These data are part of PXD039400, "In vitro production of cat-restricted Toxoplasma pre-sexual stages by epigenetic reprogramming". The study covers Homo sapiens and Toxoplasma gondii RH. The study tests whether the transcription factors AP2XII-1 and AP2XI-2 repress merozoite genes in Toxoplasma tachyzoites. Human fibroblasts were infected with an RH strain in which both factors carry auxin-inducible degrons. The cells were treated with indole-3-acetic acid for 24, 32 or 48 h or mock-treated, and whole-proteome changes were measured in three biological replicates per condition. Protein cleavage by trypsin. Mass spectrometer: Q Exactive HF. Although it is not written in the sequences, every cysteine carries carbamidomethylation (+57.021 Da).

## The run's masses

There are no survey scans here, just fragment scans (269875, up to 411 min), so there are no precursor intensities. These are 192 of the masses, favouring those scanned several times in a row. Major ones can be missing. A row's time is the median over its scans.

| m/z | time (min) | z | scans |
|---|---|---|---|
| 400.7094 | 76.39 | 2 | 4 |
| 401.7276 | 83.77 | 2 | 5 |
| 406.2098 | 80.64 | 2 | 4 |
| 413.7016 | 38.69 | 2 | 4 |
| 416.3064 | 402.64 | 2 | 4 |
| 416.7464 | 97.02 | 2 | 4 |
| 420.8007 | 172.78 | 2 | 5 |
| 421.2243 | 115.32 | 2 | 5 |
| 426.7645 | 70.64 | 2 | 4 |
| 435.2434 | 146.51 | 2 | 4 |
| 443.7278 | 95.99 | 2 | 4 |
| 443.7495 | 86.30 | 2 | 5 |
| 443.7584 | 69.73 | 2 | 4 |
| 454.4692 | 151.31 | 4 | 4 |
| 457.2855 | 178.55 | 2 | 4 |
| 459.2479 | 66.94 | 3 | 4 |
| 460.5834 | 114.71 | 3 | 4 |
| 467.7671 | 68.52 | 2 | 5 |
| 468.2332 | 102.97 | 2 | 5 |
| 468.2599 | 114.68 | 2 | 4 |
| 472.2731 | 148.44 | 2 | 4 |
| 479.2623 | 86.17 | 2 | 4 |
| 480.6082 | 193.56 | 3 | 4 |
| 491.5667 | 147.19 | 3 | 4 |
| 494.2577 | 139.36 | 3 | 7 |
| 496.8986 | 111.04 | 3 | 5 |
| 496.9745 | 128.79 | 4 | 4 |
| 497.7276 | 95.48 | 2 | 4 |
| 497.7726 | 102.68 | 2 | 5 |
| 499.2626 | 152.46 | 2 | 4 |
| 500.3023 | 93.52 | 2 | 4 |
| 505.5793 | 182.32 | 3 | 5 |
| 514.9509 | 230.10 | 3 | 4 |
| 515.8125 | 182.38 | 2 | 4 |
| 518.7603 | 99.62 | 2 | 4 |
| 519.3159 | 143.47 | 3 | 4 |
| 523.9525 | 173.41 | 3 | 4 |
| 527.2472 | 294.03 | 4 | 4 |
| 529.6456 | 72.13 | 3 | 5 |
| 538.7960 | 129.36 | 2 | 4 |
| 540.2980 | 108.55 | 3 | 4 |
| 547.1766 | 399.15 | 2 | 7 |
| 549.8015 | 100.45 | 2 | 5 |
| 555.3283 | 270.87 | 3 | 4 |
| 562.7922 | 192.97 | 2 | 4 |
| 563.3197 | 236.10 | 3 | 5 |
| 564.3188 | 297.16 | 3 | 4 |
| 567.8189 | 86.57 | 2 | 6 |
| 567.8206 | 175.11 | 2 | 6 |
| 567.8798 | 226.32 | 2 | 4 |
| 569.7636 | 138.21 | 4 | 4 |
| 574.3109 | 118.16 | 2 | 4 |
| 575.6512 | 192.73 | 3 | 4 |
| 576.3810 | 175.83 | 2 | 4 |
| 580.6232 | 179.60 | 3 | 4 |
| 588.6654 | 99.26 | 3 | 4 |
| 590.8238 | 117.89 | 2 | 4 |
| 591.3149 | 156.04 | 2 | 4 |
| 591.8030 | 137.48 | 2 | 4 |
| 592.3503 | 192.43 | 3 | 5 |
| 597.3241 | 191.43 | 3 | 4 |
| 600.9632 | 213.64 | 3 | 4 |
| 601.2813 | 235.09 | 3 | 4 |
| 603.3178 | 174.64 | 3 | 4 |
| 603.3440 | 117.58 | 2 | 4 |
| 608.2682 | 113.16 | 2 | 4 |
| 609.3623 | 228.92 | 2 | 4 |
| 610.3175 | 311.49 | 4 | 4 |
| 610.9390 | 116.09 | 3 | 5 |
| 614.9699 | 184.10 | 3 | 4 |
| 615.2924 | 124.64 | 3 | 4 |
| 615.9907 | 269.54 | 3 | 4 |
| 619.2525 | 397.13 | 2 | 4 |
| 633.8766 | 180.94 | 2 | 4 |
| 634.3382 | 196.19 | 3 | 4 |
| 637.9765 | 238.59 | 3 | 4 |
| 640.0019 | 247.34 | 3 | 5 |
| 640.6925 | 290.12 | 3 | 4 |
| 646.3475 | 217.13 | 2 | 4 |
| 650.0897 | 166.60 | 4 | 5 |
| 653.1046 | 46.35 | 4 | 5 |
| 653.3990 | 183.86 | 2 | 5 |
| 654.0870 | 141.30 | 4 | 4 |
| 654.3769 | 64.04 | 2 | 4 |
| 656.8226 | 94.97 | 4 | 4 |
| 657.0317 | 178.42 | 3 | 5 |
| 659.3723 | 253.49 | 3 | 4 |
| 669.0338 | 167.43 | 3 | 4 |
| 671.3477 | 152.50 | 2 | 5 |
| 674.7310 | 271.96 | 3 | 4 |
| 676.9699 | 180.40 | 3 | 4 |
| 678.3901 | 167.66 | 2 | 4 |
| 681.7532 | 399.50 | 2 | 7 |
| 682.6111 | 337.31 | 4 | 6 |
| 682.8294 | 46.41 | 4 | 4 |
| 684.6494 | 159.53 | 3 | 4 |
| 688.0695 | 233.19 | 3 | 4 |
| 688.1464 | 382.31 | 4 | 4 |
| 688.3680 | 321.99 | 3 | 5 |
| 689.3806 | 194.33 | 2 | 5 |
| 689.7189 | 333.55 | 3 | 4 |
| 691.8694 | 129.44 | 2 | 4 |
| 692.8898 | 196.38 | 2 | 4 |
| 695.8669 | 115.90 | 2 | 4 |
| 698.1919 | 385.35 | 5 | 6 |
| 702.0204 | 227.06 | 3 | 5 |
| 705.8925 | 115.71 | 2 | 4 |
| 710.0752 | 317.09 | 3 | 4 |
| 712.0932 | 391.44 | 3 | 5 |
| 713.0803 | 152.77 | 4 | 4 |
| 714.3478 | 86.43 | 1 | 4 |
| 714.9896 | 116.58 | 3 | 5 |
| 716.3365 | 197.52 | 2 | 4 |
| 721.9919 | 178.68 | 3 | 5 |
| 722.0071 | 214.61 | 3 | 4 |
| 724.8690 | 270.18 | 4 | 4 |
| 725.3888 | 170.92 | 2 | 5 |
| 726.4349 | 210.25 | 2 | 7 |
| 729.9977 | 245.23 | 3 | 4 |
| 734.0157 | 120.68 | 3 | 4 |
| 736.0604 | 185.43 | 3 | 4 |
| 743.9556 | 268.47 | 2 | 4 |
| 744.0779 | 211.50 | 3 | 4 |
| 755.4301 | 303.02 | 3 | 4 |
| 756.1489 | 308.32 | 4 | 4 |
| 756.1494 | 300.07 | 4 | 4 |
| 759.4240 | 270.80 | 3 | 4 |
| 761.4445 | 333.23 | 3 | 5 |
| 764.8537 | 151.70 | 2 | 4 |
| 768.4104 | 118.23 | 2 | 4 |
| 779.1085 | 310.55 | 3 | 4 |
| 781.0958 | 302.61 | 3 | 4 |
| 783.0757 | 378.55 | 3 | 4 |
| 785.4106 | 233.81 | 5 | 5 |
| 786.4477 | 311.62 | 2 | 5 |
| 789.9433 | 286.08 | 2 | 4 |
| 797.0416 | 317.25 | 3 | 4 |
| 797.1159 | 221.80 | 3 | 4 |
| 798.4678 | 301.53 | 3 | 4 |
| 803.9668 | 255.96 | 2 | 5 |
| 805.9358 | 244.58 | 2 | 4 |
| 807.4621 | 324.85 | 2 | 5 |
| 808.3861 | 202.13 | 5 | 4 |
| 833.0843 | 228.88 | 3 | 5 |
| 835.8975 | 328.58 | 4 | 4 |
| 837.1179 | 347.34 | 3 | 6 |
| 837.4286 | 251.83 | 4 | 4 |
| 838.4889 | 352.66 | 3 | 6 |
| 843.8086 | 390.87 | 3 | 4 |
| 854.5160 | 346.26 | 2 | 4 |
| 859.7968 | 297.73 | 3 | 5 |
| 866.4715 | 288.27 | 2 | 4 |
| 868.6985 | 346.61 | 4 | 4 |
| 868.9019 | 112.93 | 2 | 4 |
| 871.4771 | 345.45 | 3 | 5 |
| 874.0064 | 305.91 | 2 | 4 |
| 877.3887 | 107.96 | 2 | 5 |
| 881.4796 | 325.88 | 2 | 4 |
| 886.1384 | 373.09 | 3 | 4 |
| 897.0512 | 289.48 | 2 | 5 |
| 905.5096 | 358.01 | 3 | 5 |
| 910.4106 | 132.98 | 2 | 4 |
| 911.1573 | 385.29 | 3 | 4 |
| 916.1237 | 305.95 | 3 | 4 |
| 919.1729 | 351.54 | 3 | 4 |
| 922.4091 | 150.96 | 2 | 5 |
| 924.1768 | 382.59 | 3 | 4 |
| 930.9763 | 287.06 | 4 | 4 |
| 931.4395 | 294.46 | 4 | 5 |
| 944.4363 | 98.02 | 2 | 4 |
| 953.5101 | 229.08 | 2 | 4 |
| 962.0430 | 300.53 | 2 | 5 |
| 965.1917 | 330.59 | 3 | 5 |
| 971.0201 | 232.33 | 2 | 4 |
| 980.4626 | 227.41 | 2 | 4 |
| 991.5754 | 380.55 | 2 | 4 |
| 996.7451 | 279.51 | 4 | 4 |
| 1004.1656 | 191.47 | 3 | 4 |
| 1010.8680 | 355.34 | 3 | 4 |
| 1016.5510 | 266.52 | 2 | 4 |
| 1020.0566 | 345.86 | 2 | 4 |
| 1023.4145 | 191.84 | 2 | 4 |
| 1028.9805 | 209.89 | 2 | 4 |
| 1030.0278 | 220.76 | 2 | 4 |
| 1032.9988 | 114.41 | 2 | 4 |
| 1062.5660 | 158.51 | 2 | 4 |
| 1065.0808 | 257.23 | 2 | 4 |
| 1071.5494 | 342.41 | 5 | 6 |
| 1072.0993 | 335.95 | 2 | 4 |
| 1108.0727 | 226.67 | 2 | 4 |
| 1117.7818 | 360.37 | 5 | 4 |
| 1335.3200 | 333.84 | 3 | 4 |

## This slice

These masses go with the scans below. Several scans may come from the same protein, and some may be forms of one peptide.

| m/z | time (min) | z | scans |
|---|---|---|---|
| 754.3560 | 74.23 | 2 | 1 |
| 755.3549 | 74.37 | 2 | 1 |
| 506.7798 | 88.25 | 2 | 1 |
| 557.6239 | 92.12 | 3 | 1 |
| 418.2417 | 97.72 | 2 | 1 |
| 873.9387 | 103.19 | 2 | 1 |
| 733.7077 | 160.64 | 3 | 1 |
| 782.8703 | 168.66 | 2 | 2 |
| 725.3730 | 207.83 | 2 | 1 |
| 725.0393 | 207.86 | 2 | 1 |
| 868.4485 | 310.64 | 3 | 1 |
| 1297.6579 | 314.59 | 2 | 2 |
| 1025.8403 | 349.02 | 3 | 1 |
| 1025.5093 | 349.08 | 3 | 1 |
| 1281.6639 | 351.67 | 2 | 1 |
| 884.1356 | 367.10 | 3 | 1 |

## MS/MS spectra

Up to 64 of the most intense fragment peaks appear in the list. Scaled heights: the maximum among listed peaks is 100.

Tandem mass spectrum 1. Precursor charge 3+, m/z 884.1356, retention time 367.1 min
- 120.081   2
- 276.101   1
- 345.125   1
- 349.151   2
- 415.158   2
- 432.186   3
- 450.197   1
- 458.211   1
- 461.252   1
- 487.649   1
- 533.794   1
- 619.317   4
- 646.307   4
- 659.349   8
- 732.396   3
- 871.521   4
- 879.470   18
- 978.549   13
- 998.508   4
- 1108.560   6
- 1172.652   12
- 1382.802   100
Plausible peptides:
1. NSFTITEM(+15.99)QSIPLSTLLVHFLDK - 60%
From: O-acyltransferase (BN1205_022910, B6KJW9, Toxoplasma gondii), if the peptide is right
Peak annotations:
Imm-F	120.081
internal M(+15.99)Q	276.101
b3	349.151
b4-H2O	432.186
b4	450.197
y5	659.349
y10	1172.652
y12	1382.802

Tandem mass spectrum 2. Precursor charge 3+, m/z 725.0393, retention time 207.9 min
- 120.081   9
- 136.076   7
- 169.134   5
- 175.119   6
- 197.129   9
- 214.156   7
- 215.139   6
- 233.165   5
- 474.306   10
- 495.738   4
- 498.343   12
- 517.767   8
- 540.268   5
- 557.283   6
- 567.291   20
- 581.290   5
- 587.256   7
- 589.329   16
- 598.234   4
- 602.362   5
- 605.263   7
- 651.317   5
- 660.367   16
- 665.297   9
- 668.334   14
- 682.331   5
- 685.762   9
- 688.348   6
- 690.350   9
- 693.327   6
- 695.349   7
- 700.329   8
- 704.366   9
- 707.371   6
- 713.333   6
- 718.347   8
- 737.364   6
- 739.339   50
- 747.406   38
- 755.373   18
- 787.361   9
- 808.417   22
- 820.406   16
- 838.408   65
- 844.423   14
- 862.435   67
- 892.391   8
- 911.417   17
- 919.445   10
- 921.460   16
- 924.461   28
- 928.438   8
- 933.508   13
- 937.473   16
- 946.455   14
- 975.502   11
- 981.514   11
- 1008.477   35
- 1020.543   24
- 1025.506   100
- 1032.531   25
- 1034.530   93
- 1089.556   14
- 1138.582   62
Plausible peptides:
1. KGTSFFSPSSLPVVGDSSFAR - 90%
From: TBC domain-containing protein (TGRH88_038810, A0A7J6K091, Toxoplasma gondii)
Peak annotations:
Imm-F	120.081
y1	175.119
y10 2+	517.767
y5	567.291
b6-NH3	651.317
y6-NH3	665.297
b7-H2O	737.364
y7	739.339
b7	755.373
y8	838.408
y9	937.473
b10-H2O	1008.477
y10	1034.530

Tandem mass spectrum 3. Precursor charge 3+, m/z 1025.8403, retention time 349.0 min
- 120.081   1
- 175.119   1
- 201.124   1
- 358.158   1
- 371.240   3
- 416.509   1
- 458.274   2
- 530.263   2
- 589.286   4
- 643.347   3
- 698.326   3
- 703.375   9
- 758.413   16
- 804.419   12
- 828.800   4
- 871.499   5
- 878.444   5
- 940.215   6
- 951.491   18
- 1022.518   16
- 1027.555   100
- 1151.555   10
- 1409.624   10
Plausible peptides:
1. MLVGELPYSPSLFMVEEEAFTSASSPVR isolated at M+2 - 90%
From: TBC domain-containing protein (TGRH88_038810, A0A7J6K091, Toxoplasma gondii)
Peak annotations:
Imm-F	120.081
y1	175.119
internal VEE	358.158
y3	371.240
y4	458.274
b5	530.263
b6	643.347
y7	703.375
y8	804.419
y9	951.491
y10	1022.518
y11	1151.555

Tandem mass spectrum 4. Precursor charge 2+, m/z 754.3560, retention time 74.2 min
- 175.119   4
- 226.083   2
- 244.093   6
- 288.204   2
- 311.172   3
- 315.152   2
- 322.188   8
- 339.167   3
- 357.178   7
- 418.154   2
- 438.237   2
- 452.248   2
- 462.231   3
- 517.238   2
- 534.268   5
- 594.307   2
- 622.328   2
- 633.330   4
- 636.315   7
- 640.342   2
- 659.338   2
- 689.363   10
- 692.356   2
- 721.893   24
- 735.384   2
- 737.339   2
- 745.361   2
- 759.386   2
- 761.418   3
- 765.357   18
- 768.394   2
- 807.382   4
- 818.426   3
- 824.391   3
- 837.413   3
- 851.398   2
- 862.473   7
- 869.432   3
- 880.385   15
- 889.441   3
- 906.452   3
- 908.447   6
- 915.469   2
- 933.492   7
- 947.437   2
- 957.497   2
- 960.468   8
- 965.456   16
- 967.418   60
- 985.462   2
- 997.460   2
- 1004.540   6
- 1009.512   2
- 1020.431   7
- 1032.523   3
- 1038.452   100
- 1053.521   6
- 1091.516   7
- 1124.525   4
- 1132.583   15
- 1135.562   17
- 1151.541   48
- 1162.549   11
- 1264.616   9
Plausible peptides:
1. ENLLASDETSCLR - 99%
From: TBC domain-containing protein (TGRH88_038810, A0A7J6K091, Toxoplasma gondii)
Peak annotations:
y1	175.119
b2-H2O	226.083
b2	244.093
y2	288.204
b3-H2O	339.167
b3	357.178
b4-H2O	452.248
y5	636.315
y6	765.357
y7	880.385
y8	967.418
y9	1038.452
y10	1151.541
y11	1264.616

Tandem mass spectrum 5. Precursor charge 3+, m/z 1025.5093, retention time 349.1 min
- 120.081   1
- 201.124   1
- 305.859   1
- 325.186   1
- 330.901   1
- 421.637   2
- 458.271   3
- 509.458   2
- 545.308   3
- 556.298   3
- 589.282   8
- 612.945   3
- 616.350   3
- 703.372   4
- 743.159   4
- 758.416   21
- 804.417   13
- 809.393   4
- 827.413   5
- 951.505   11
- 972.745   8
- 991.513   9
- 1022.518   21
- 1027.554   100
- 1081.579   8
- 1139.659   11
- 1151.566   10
Plausible peptides:
1. MLVGELPYSPSLFMVEEEAFTSASSPVR isolated at M+1 - 90%
From: TBC domain-containing protein (TGRH88_038810, A0A7J6K091, Toxoplasma gondii)
Peak annotations:
Imm-F	120.081
y4	458.271
y5	545.308
y6	616.350
y7	703.372
y8	804.417
y9	951.505
y10	1022.518
y11	1151.566

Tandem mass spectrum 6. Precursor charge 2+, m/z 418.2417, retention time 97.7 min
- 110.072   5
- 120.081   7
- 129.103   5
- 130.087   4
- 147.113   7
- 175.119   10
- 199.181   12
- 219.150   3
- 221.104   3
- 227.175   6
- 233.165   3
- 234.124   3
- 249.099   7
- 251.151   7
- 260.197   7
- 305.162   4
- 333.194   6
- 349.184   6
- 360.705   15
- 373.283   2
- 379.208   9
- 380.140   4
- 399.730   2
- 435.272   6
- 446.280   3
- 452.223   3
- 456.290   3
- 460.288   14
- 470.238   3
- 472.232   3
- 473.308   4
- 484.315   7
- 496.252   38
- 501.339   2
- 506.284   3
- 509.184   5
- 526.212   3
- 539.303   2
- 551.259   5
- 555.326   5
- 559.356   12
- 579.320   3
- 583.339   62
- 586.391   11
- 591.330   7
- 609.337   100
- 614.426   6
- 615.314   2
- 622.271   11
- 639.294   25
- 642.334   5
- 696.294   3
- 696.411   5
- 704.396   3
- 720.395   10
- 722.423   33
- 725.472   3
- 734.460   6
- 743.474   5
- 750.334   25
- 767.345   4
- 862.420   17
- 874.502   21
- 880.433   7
Plausible peptides: none found

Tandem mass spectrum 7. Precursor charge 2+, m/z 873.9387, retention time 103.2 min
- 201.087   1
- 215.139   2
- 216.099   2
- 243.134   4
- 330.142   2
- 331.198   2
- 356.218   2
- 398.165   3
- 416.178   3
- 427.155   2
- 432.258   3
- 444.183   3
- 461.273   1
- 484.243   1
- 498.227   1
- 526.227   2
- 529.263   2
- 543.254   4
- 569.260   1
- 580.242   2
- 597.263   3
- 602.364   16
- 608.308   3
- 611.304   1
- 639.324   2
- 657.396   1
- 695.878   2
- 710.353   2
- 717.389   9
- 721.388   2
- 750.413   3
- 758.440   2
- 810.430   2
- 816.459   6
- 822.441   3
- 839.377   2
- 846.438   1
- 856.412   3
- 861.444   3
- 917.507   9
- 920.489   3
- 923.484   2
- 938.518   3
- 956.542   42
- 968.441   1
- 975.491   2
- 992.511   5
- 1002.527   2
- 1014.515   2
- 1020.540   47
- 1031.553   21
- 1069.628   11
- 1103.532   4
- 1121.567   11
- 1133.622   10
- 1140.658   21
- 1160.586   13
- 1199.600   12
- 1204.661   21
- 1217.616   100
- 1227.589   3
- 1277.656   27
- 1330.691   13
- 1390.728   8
Plausible peptides:
1. AETNIGENTVDGLSLGR isolated at M+1 - 99%
From: TBC domain-containing protein (TGRH88_038810, A0A7J6K091, Toxoplasma gondii)
Peak annotations:
b2	201.087
internal TN	216.099
b4-H2O	398.165
b4	416.178
y4	432.258
b5	529.263
b6-NH3	569.260
y6	602.364
y7	717.389
y8	816.459
y9	917.507
y10-NH3	1014.515
y10	1031.553
y11	1160.586
y12-H2O	1199.600
y12	1217.616
y13	1330.691

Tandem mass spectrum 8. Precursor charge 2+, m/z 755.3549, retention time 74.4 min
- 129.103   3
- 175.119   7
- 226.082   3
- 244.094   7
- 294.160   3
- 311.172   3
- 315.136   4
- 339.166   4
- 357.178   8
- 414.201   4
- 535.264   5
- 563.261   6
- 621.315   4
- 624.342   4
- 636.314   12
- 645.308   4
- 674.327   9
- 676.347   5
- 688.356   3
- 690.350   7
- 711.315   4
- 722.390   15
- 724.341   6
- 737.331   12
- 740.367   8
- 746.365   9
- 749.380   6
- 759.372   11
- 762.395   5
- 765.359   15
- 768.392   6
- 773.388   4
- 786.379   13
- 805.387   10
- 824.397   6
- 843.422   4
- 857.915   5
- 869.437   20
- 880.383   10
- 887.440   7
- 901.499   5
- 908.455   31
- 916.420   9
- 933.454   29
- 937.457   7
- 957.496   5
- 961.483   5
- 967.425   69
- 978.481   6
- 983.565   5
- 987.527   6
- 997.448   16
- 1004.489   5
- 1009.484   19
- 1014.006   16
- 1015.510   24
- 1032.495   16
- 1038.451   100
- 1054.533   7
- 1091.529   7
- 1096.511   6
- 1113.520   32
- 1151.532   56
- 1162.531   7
Plausible peptides:
1. ENLLASDETSCLR isolated at M+2 - 90%
From: TBC domain-containing protein (TGRH88_038810, A0A7J6K091, Toxoplasma gondii)
Peak annotations:
y1	175.119
b2-H2O	226.082
b2	244.094
b3-H2O	339.166
b3	357.178
y4	535.264
y5	636.314
y6	765.359
y7	880.383
y8	967.425
y9	1038.451
y10	1151.532

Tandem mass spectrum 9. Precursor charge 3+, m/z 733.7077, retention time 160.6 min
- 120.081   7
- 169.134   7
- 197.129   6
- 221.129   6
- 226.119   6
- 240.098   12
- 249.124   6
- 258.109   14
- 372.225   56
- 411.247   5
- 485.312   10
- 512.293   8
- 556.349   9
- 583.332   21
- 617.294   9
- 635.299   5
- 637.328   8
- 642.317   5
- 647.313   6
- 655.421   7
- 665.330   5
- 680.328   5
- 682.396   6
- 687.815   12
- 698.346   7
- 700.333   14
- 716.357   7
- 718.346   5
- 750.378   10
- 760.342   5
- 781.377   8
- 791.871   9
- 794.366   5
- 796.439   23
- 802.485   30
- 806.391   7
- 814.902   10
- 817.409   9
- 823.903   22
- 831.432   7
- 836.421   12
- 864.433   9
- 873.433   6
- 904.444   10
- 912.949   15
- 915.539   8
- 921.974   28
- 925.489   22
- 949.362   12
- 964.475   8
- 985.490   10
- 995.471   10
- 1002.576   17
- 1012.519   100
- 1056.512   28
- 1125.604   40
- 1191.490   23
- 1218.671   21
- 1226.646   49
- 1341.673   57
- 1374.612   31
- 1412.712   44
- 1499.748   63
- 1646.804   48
Plausible peptides:
1. EQVPVFSADTLSENVATHVR - 99%
From: TBC domain-containing protein (TGRH88_038810, A0A7J6K091, Toxoplasma gondii)
Peak annotations:
Imm-F	120.081
internal VP-CO	169.134
internal VP	197.129
b2-H2O	240.098
b2	258.109
y3	411.247
y4	512.293
y5	583.332
internal PVFSAD	617.294
y6	682.396
y13-NH3 2+	698.346
y14 2+	750.378
y7	796.439
y15-H2O 2+	814.902
y15 2+	823.903
y16-H2O 2+	864.433
y16 2+	873.433
y17 2+	921.974
y8	925.489
y9	1012.519
b10-H2O	1056.512
y10	1125.604
y11	1226.646
y12	1341.673
y13	1412.712
y14	1499.748
y15	1646.804

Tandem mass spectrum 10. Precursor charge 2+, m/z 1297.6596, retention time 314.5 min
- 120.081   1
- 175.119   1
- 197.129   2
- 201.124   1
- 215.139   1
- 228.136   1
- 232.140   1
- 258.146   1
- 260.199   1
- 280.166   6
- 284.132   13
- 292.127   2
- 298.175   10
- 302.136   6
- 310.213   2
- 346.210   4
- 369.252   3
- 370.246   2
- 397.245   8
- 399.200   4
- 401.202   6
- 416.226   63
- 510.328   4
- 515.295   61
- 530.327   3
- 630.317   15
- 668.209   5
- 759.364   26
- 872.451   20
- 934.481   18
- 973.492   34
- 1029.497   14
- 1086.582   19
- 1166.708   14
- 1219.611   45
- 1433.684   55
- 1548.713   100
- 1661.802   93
Plausible peptides:
1. LTTVLNSGFLDEW(+31.99)LTLEDVPSGR - 90%
From: Extended synaptotagmin-1 (ESYT1, Q9BSJ8, Homo sapiens)
Peak annotations:
Imm-F	120.081
y1	175.119
b2-H2O	197.129
internal TV	201.124
b2	215.139
internal LN	228.136
y2	232.140
internal SGF	292.127
b3-H2O	298.175
b4-H2O	397.245
y4-NH3	399.200
y4	416.226
b5-H2O	510.328
y5	515.295
y6	630.317
y7	759.364
y8	872.451
y9	973.492
y10	1086.582
y12	1433.684
y13	1548.713
y14	1661.802

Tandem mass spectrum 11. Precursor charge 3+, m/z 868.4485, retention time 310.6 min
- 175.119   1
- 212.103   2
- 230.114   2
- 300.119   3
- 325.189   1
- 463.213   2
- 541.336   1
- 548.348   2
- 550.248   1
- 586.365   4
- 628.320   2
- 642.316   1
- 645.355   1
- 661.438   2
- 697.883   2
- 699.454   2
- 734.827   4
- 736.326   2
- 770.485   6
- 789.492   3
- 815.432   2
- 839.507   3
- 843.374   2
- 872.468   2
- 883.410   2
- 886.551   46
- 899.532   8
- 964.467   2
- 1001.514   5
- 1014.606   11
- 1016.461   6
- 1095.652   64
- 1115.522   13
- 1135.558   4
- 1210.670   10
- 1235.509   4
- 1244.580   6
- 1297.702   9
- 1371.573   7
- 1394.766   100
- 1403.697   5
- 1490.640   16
Plausible peptides:
1. SDTALYDHLVEMDVQPQLFLLR - 90%
From: TBC domain-containing protein (TGRH88_038810, A0A7J6K091, Toxoplasma gondii)
Peak annotations:
y1	175.119
internal VQP	325.189
internal ALYD	463.213
y4	548.348
y5	661.438
y6	789.492
y7	886.551
y8	1014.606
b9	1016.461
b10	1115.522
y10-H2O	1210.670
b11	1244.580
b13	1490.640

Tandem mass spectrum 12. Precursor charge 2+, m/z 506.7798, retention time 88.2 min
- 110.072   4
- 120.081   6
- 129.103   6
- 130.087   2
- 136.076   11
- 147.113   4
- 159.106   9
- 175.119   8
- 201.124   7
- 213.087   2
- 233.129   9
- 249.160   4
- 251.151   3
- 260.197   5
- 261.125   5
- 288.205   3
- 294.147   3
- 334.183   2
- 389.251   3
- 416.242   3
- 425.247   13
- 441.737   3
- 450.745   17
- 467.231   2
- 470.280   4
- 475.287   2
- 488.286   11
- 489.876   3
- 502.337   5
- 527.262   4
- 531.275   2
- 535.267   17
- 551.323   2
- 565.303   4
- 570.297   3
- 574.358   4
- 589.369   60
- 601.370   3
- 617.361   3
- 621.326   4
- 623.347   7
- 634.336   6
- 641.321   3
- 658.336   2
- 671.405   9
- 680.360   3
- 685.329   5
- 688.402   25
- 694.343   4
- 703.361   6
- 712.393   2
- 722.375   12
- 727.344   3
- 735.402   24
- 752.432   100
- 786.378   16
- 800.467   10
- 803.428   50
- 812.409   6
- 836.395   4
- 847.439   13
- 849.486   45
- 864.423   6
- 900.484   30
Plausible peptides:
1. YPYSITLR - 99%
From: O-acyltransferase (BN1205_022910, B6KJW9, Toxoplasma gondii)
Peak annotations:
Imm-Y	136.076
y1	175.119
internal SI	201.124
a2	233.129
b2	261.125
y2	288.205
y3	389.251
y7-H2O 2+	416.242
y7 2+	425.247
y4	502.337
y5	589.369
y6-NH3	735.402
y6	752.432
y7	849.486

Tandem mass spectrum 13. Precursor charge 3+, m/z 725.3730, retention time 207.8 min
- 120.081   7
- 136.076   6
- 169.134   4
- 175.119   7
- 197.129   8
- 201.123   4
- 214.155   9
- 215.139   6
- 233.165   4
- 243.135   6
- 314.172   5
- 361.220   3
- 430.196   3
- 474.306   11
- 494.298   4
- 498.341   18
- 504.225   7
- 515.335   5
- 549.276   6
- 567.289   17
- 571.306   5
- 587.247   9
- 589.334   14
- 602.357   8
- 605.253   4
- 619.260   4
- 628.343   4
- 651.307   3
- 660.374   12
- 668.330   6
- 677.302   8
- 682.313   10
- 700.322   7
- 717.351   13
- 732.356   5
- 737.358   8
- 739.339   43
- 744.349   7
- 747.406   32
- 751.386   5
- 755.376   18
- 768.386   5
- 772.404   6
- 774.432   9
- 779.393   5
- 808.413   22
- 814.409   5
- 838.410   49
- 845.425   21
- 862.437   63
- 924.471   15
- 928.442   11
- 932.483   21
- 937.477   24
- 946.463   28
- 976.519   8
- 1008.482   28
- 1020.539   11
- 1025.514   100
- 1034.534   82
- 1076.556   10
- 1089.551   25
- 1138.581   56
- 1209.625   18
Plausible peptides:
1. KGTSFFSPSSLPVVGDSSFAR isolated at M+1 - 90%
From: TBC domain-containing protein (TGRH88_038810, A0A7J6K091, Toxoplasma gondii)
Peak annotations:
Imm-F	120.081
y1	175.119
y5-H2O	549.276
y5	567.289
b6-NH3	651.307
y6	682.313
b7-H2O	737.358
y7	739.339
b7	755.376
y8	838.410
y9	937.477
b10-H2O	1008.482
y10	1034.534

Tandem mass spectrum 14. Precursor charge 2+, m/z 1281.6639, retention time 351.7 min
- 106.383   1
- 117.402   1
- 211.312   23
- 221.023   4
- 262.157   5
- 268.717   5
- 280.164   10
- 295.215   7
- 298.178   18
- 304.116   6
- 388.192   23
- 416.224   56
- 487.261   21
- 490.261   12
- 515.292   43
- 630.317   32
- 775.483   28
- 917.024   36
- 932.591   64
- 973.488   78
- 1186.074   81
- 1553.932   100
Relative to scan 10, the neutral mass is about 31.99 Da lighter. The peaks in common include that scan's y4, y5, y6 and y9.
Plausible peptides:
1. LTTVLNSGFLDEWLTLEDVPSGR - 60%
From: Extended synaptotagmin-1 (ESYT1, Q9BSJ8, Homo sapiens), if the peptide is right
Peak annotations:
b3-H2O	298.178
y4	416.224
y5	515.292
y6	630.317
y9	973.488

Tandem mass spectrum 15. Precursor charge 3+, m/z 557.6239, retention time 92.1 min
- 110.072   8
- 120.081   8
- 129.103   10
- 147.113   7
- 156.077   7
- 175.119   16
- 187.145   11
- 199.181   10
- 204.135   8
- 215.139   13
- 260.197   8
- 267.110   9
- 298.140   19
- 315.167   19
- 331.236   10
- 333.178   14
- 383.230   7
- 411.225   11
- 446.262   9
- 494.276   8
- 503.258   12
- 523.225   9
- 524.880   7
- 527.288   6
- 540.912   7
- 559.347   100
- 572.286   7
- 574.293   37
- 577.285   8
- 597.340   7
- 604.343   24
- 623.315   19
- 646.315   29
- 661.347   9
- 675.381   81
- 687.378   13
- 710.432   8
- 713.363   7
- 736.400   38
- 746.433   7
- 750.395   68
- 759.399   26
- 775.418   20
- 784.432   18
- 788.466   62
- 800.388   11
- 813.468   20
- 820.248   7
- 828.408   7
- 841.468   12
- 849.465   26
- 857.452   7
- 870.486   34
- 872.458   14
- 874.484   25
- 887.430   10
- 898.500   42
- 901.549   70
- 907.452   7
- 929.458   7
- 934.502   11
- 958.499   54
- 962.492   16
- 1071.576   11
Plausible peptides:
1. LFDSHISSPLAEQAR - 99%
From: TBC domain-containing protein (TGRH88_038810, A0A7J6K091, Toxoplasma gondii)
Peak annotations:
Imm-H	110.072
Imm-F	120.081
y1	175.119
y4	503.258
y10-H2O 2+	527.288
y5	574.293
y6	687.378
b6	713.363
y7	784.432
b7	800.388
b8	887.430
y9	958.499
y10	1071.576
Likely also present: TLLIATSVAAR, charge 2, m/z 558.34; its peaks: b2 215.139, y6 604.343, y7 675.381, y8 788.466, y9 901.549

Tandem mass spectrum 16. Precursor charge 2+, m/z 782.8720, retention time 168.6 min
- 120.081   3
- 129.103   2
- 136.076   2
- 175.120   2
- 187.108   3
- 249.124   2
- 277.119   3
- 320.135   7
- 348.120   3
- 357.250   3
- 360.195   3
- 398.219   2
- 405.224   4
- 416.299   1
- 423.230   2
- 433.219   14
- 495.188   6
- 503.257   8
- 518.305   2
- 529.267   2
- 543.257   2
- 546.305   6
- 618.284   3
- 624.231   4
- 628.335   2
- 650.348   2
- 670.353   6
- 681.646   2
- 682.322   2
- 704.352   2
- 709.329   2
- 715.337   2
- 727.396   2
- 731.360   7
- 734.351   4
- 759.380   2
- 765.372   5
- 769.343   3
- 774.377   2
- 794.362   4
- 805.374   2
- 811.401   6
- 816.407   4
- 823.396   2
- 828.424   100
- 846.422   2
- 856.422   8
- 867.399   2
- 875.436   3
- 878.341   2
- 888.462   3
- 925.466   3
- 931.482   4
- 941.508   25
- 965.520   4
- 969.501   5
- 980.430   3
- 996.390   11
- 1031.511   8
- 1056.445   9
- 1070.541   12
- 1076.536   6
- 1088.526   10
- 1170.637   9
Plausible peptides:
1. FEW(+31.99)ELPLDEAQR - 90%
From: Extended synaptotagmin-1 (ESYT1, Q9BSJ8, Homo sapiens)
Peak annotations:
Imm-F	120.081
y1	175.120
a2	249.124
b2	277.119
internal EW(+31.99)	348.120
b3	495.188
y4	503.257
y5	618.284
b4	624.231
y11 2+	709.329
y6	731.360
y7-NH3	811.401
y7	828.424
y8	941.508
y9	1070.541

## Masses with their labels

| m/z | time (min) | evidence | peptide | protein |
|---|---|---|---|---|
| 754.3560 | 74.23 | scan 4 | ENLLASDETSCLR | TBC domain-containing protein (A0A7J6K091) |
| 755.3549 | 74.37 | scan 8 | ENLLASDETSCLR isolated at M+2 | TBC domain-containing protein (A0A7J6K091) |
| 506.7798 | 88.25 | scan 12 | YPYSITLR | O-acyltransferase (B6KJW9) |
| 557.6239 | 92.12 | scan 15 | LFDSHISSPLAEQAR | TBC domain-containing protein (A0A7J6K091) |
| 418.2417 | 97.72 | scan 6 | unknown | - |
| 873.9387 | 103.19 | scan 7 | AETNIGENTVDGLSLGR isolated at M+1 | TBC domain-containing protein (A0A7J6K091) |
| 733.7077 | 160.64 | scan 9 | EQVPVFSADTLSENVATHVR | TBC domain-containing protein (A0A7J6K091) |
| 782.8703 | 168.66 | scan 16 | FEW(+31.99)ELPLDEAQR | ESYT1 |
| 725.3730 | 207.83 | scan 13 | KGTSFFSPSSLPVVGDSSFAR isolated at M+1 | TBC domain-containing protein (A0A7J6K091) |
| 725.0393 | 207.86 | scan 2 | KGTSFFSPSSLPVVGDSSFAR | TBC domain-containing protein (A0A7J6K091) |
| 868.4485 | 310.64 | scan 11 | SDTALYDHLVEMDVQPQLFLLR | TBC domain-containing protein (A0A7J6K091) |
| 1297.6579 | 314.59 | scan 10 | LTTVLNSGFLDEW(+31.99)LTLEDVPSGR | ESYT1 |
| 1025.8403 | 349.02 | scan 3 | MLVGELPYSPSLFMVEEEAFTSASSPVR isolated at M+2 | TBC domain-containing protein (A0A7J6K091) |
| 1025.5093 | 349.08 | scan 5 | MLVGELPYSPSLFMVEEEAFTSASSPVR isolated at M+1 | TBC domain-containing protein (A0A7J6K091) |
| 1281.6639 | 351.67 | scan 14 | LTTVLNSGFLDEWLTLEDVPSGR (uncertain) | ESYT1, if the peptide is right |
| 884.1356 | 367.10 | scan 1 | NSFTITEM(+15.99)QSIPLSTLLVHFLDK (uncertain) | O-acyltransferase (B6KJW9), if the peptide is right |

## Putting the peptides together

- Scans 2, 3, 4, 5, 7, 8, 9, 11, 13 and 15: 7 peptides of TBC domain-containing protein (TGRH88_038810, A0A7J6K091, Toxoplasma gondii). These scans cover residues 45-59, 223-242, 332-353, 478-490, 675-691, 751-778 and 890-910 of its 943 residues.
- Scans 10 and 16: 2 peptides of Extended synaptotagmin-1 (ESYT1, Q9BSJ8, Homo sapiens). These scans cover residues 738-760 and 1041-1052 of its 1104 residues. Scan 14 may belong here too.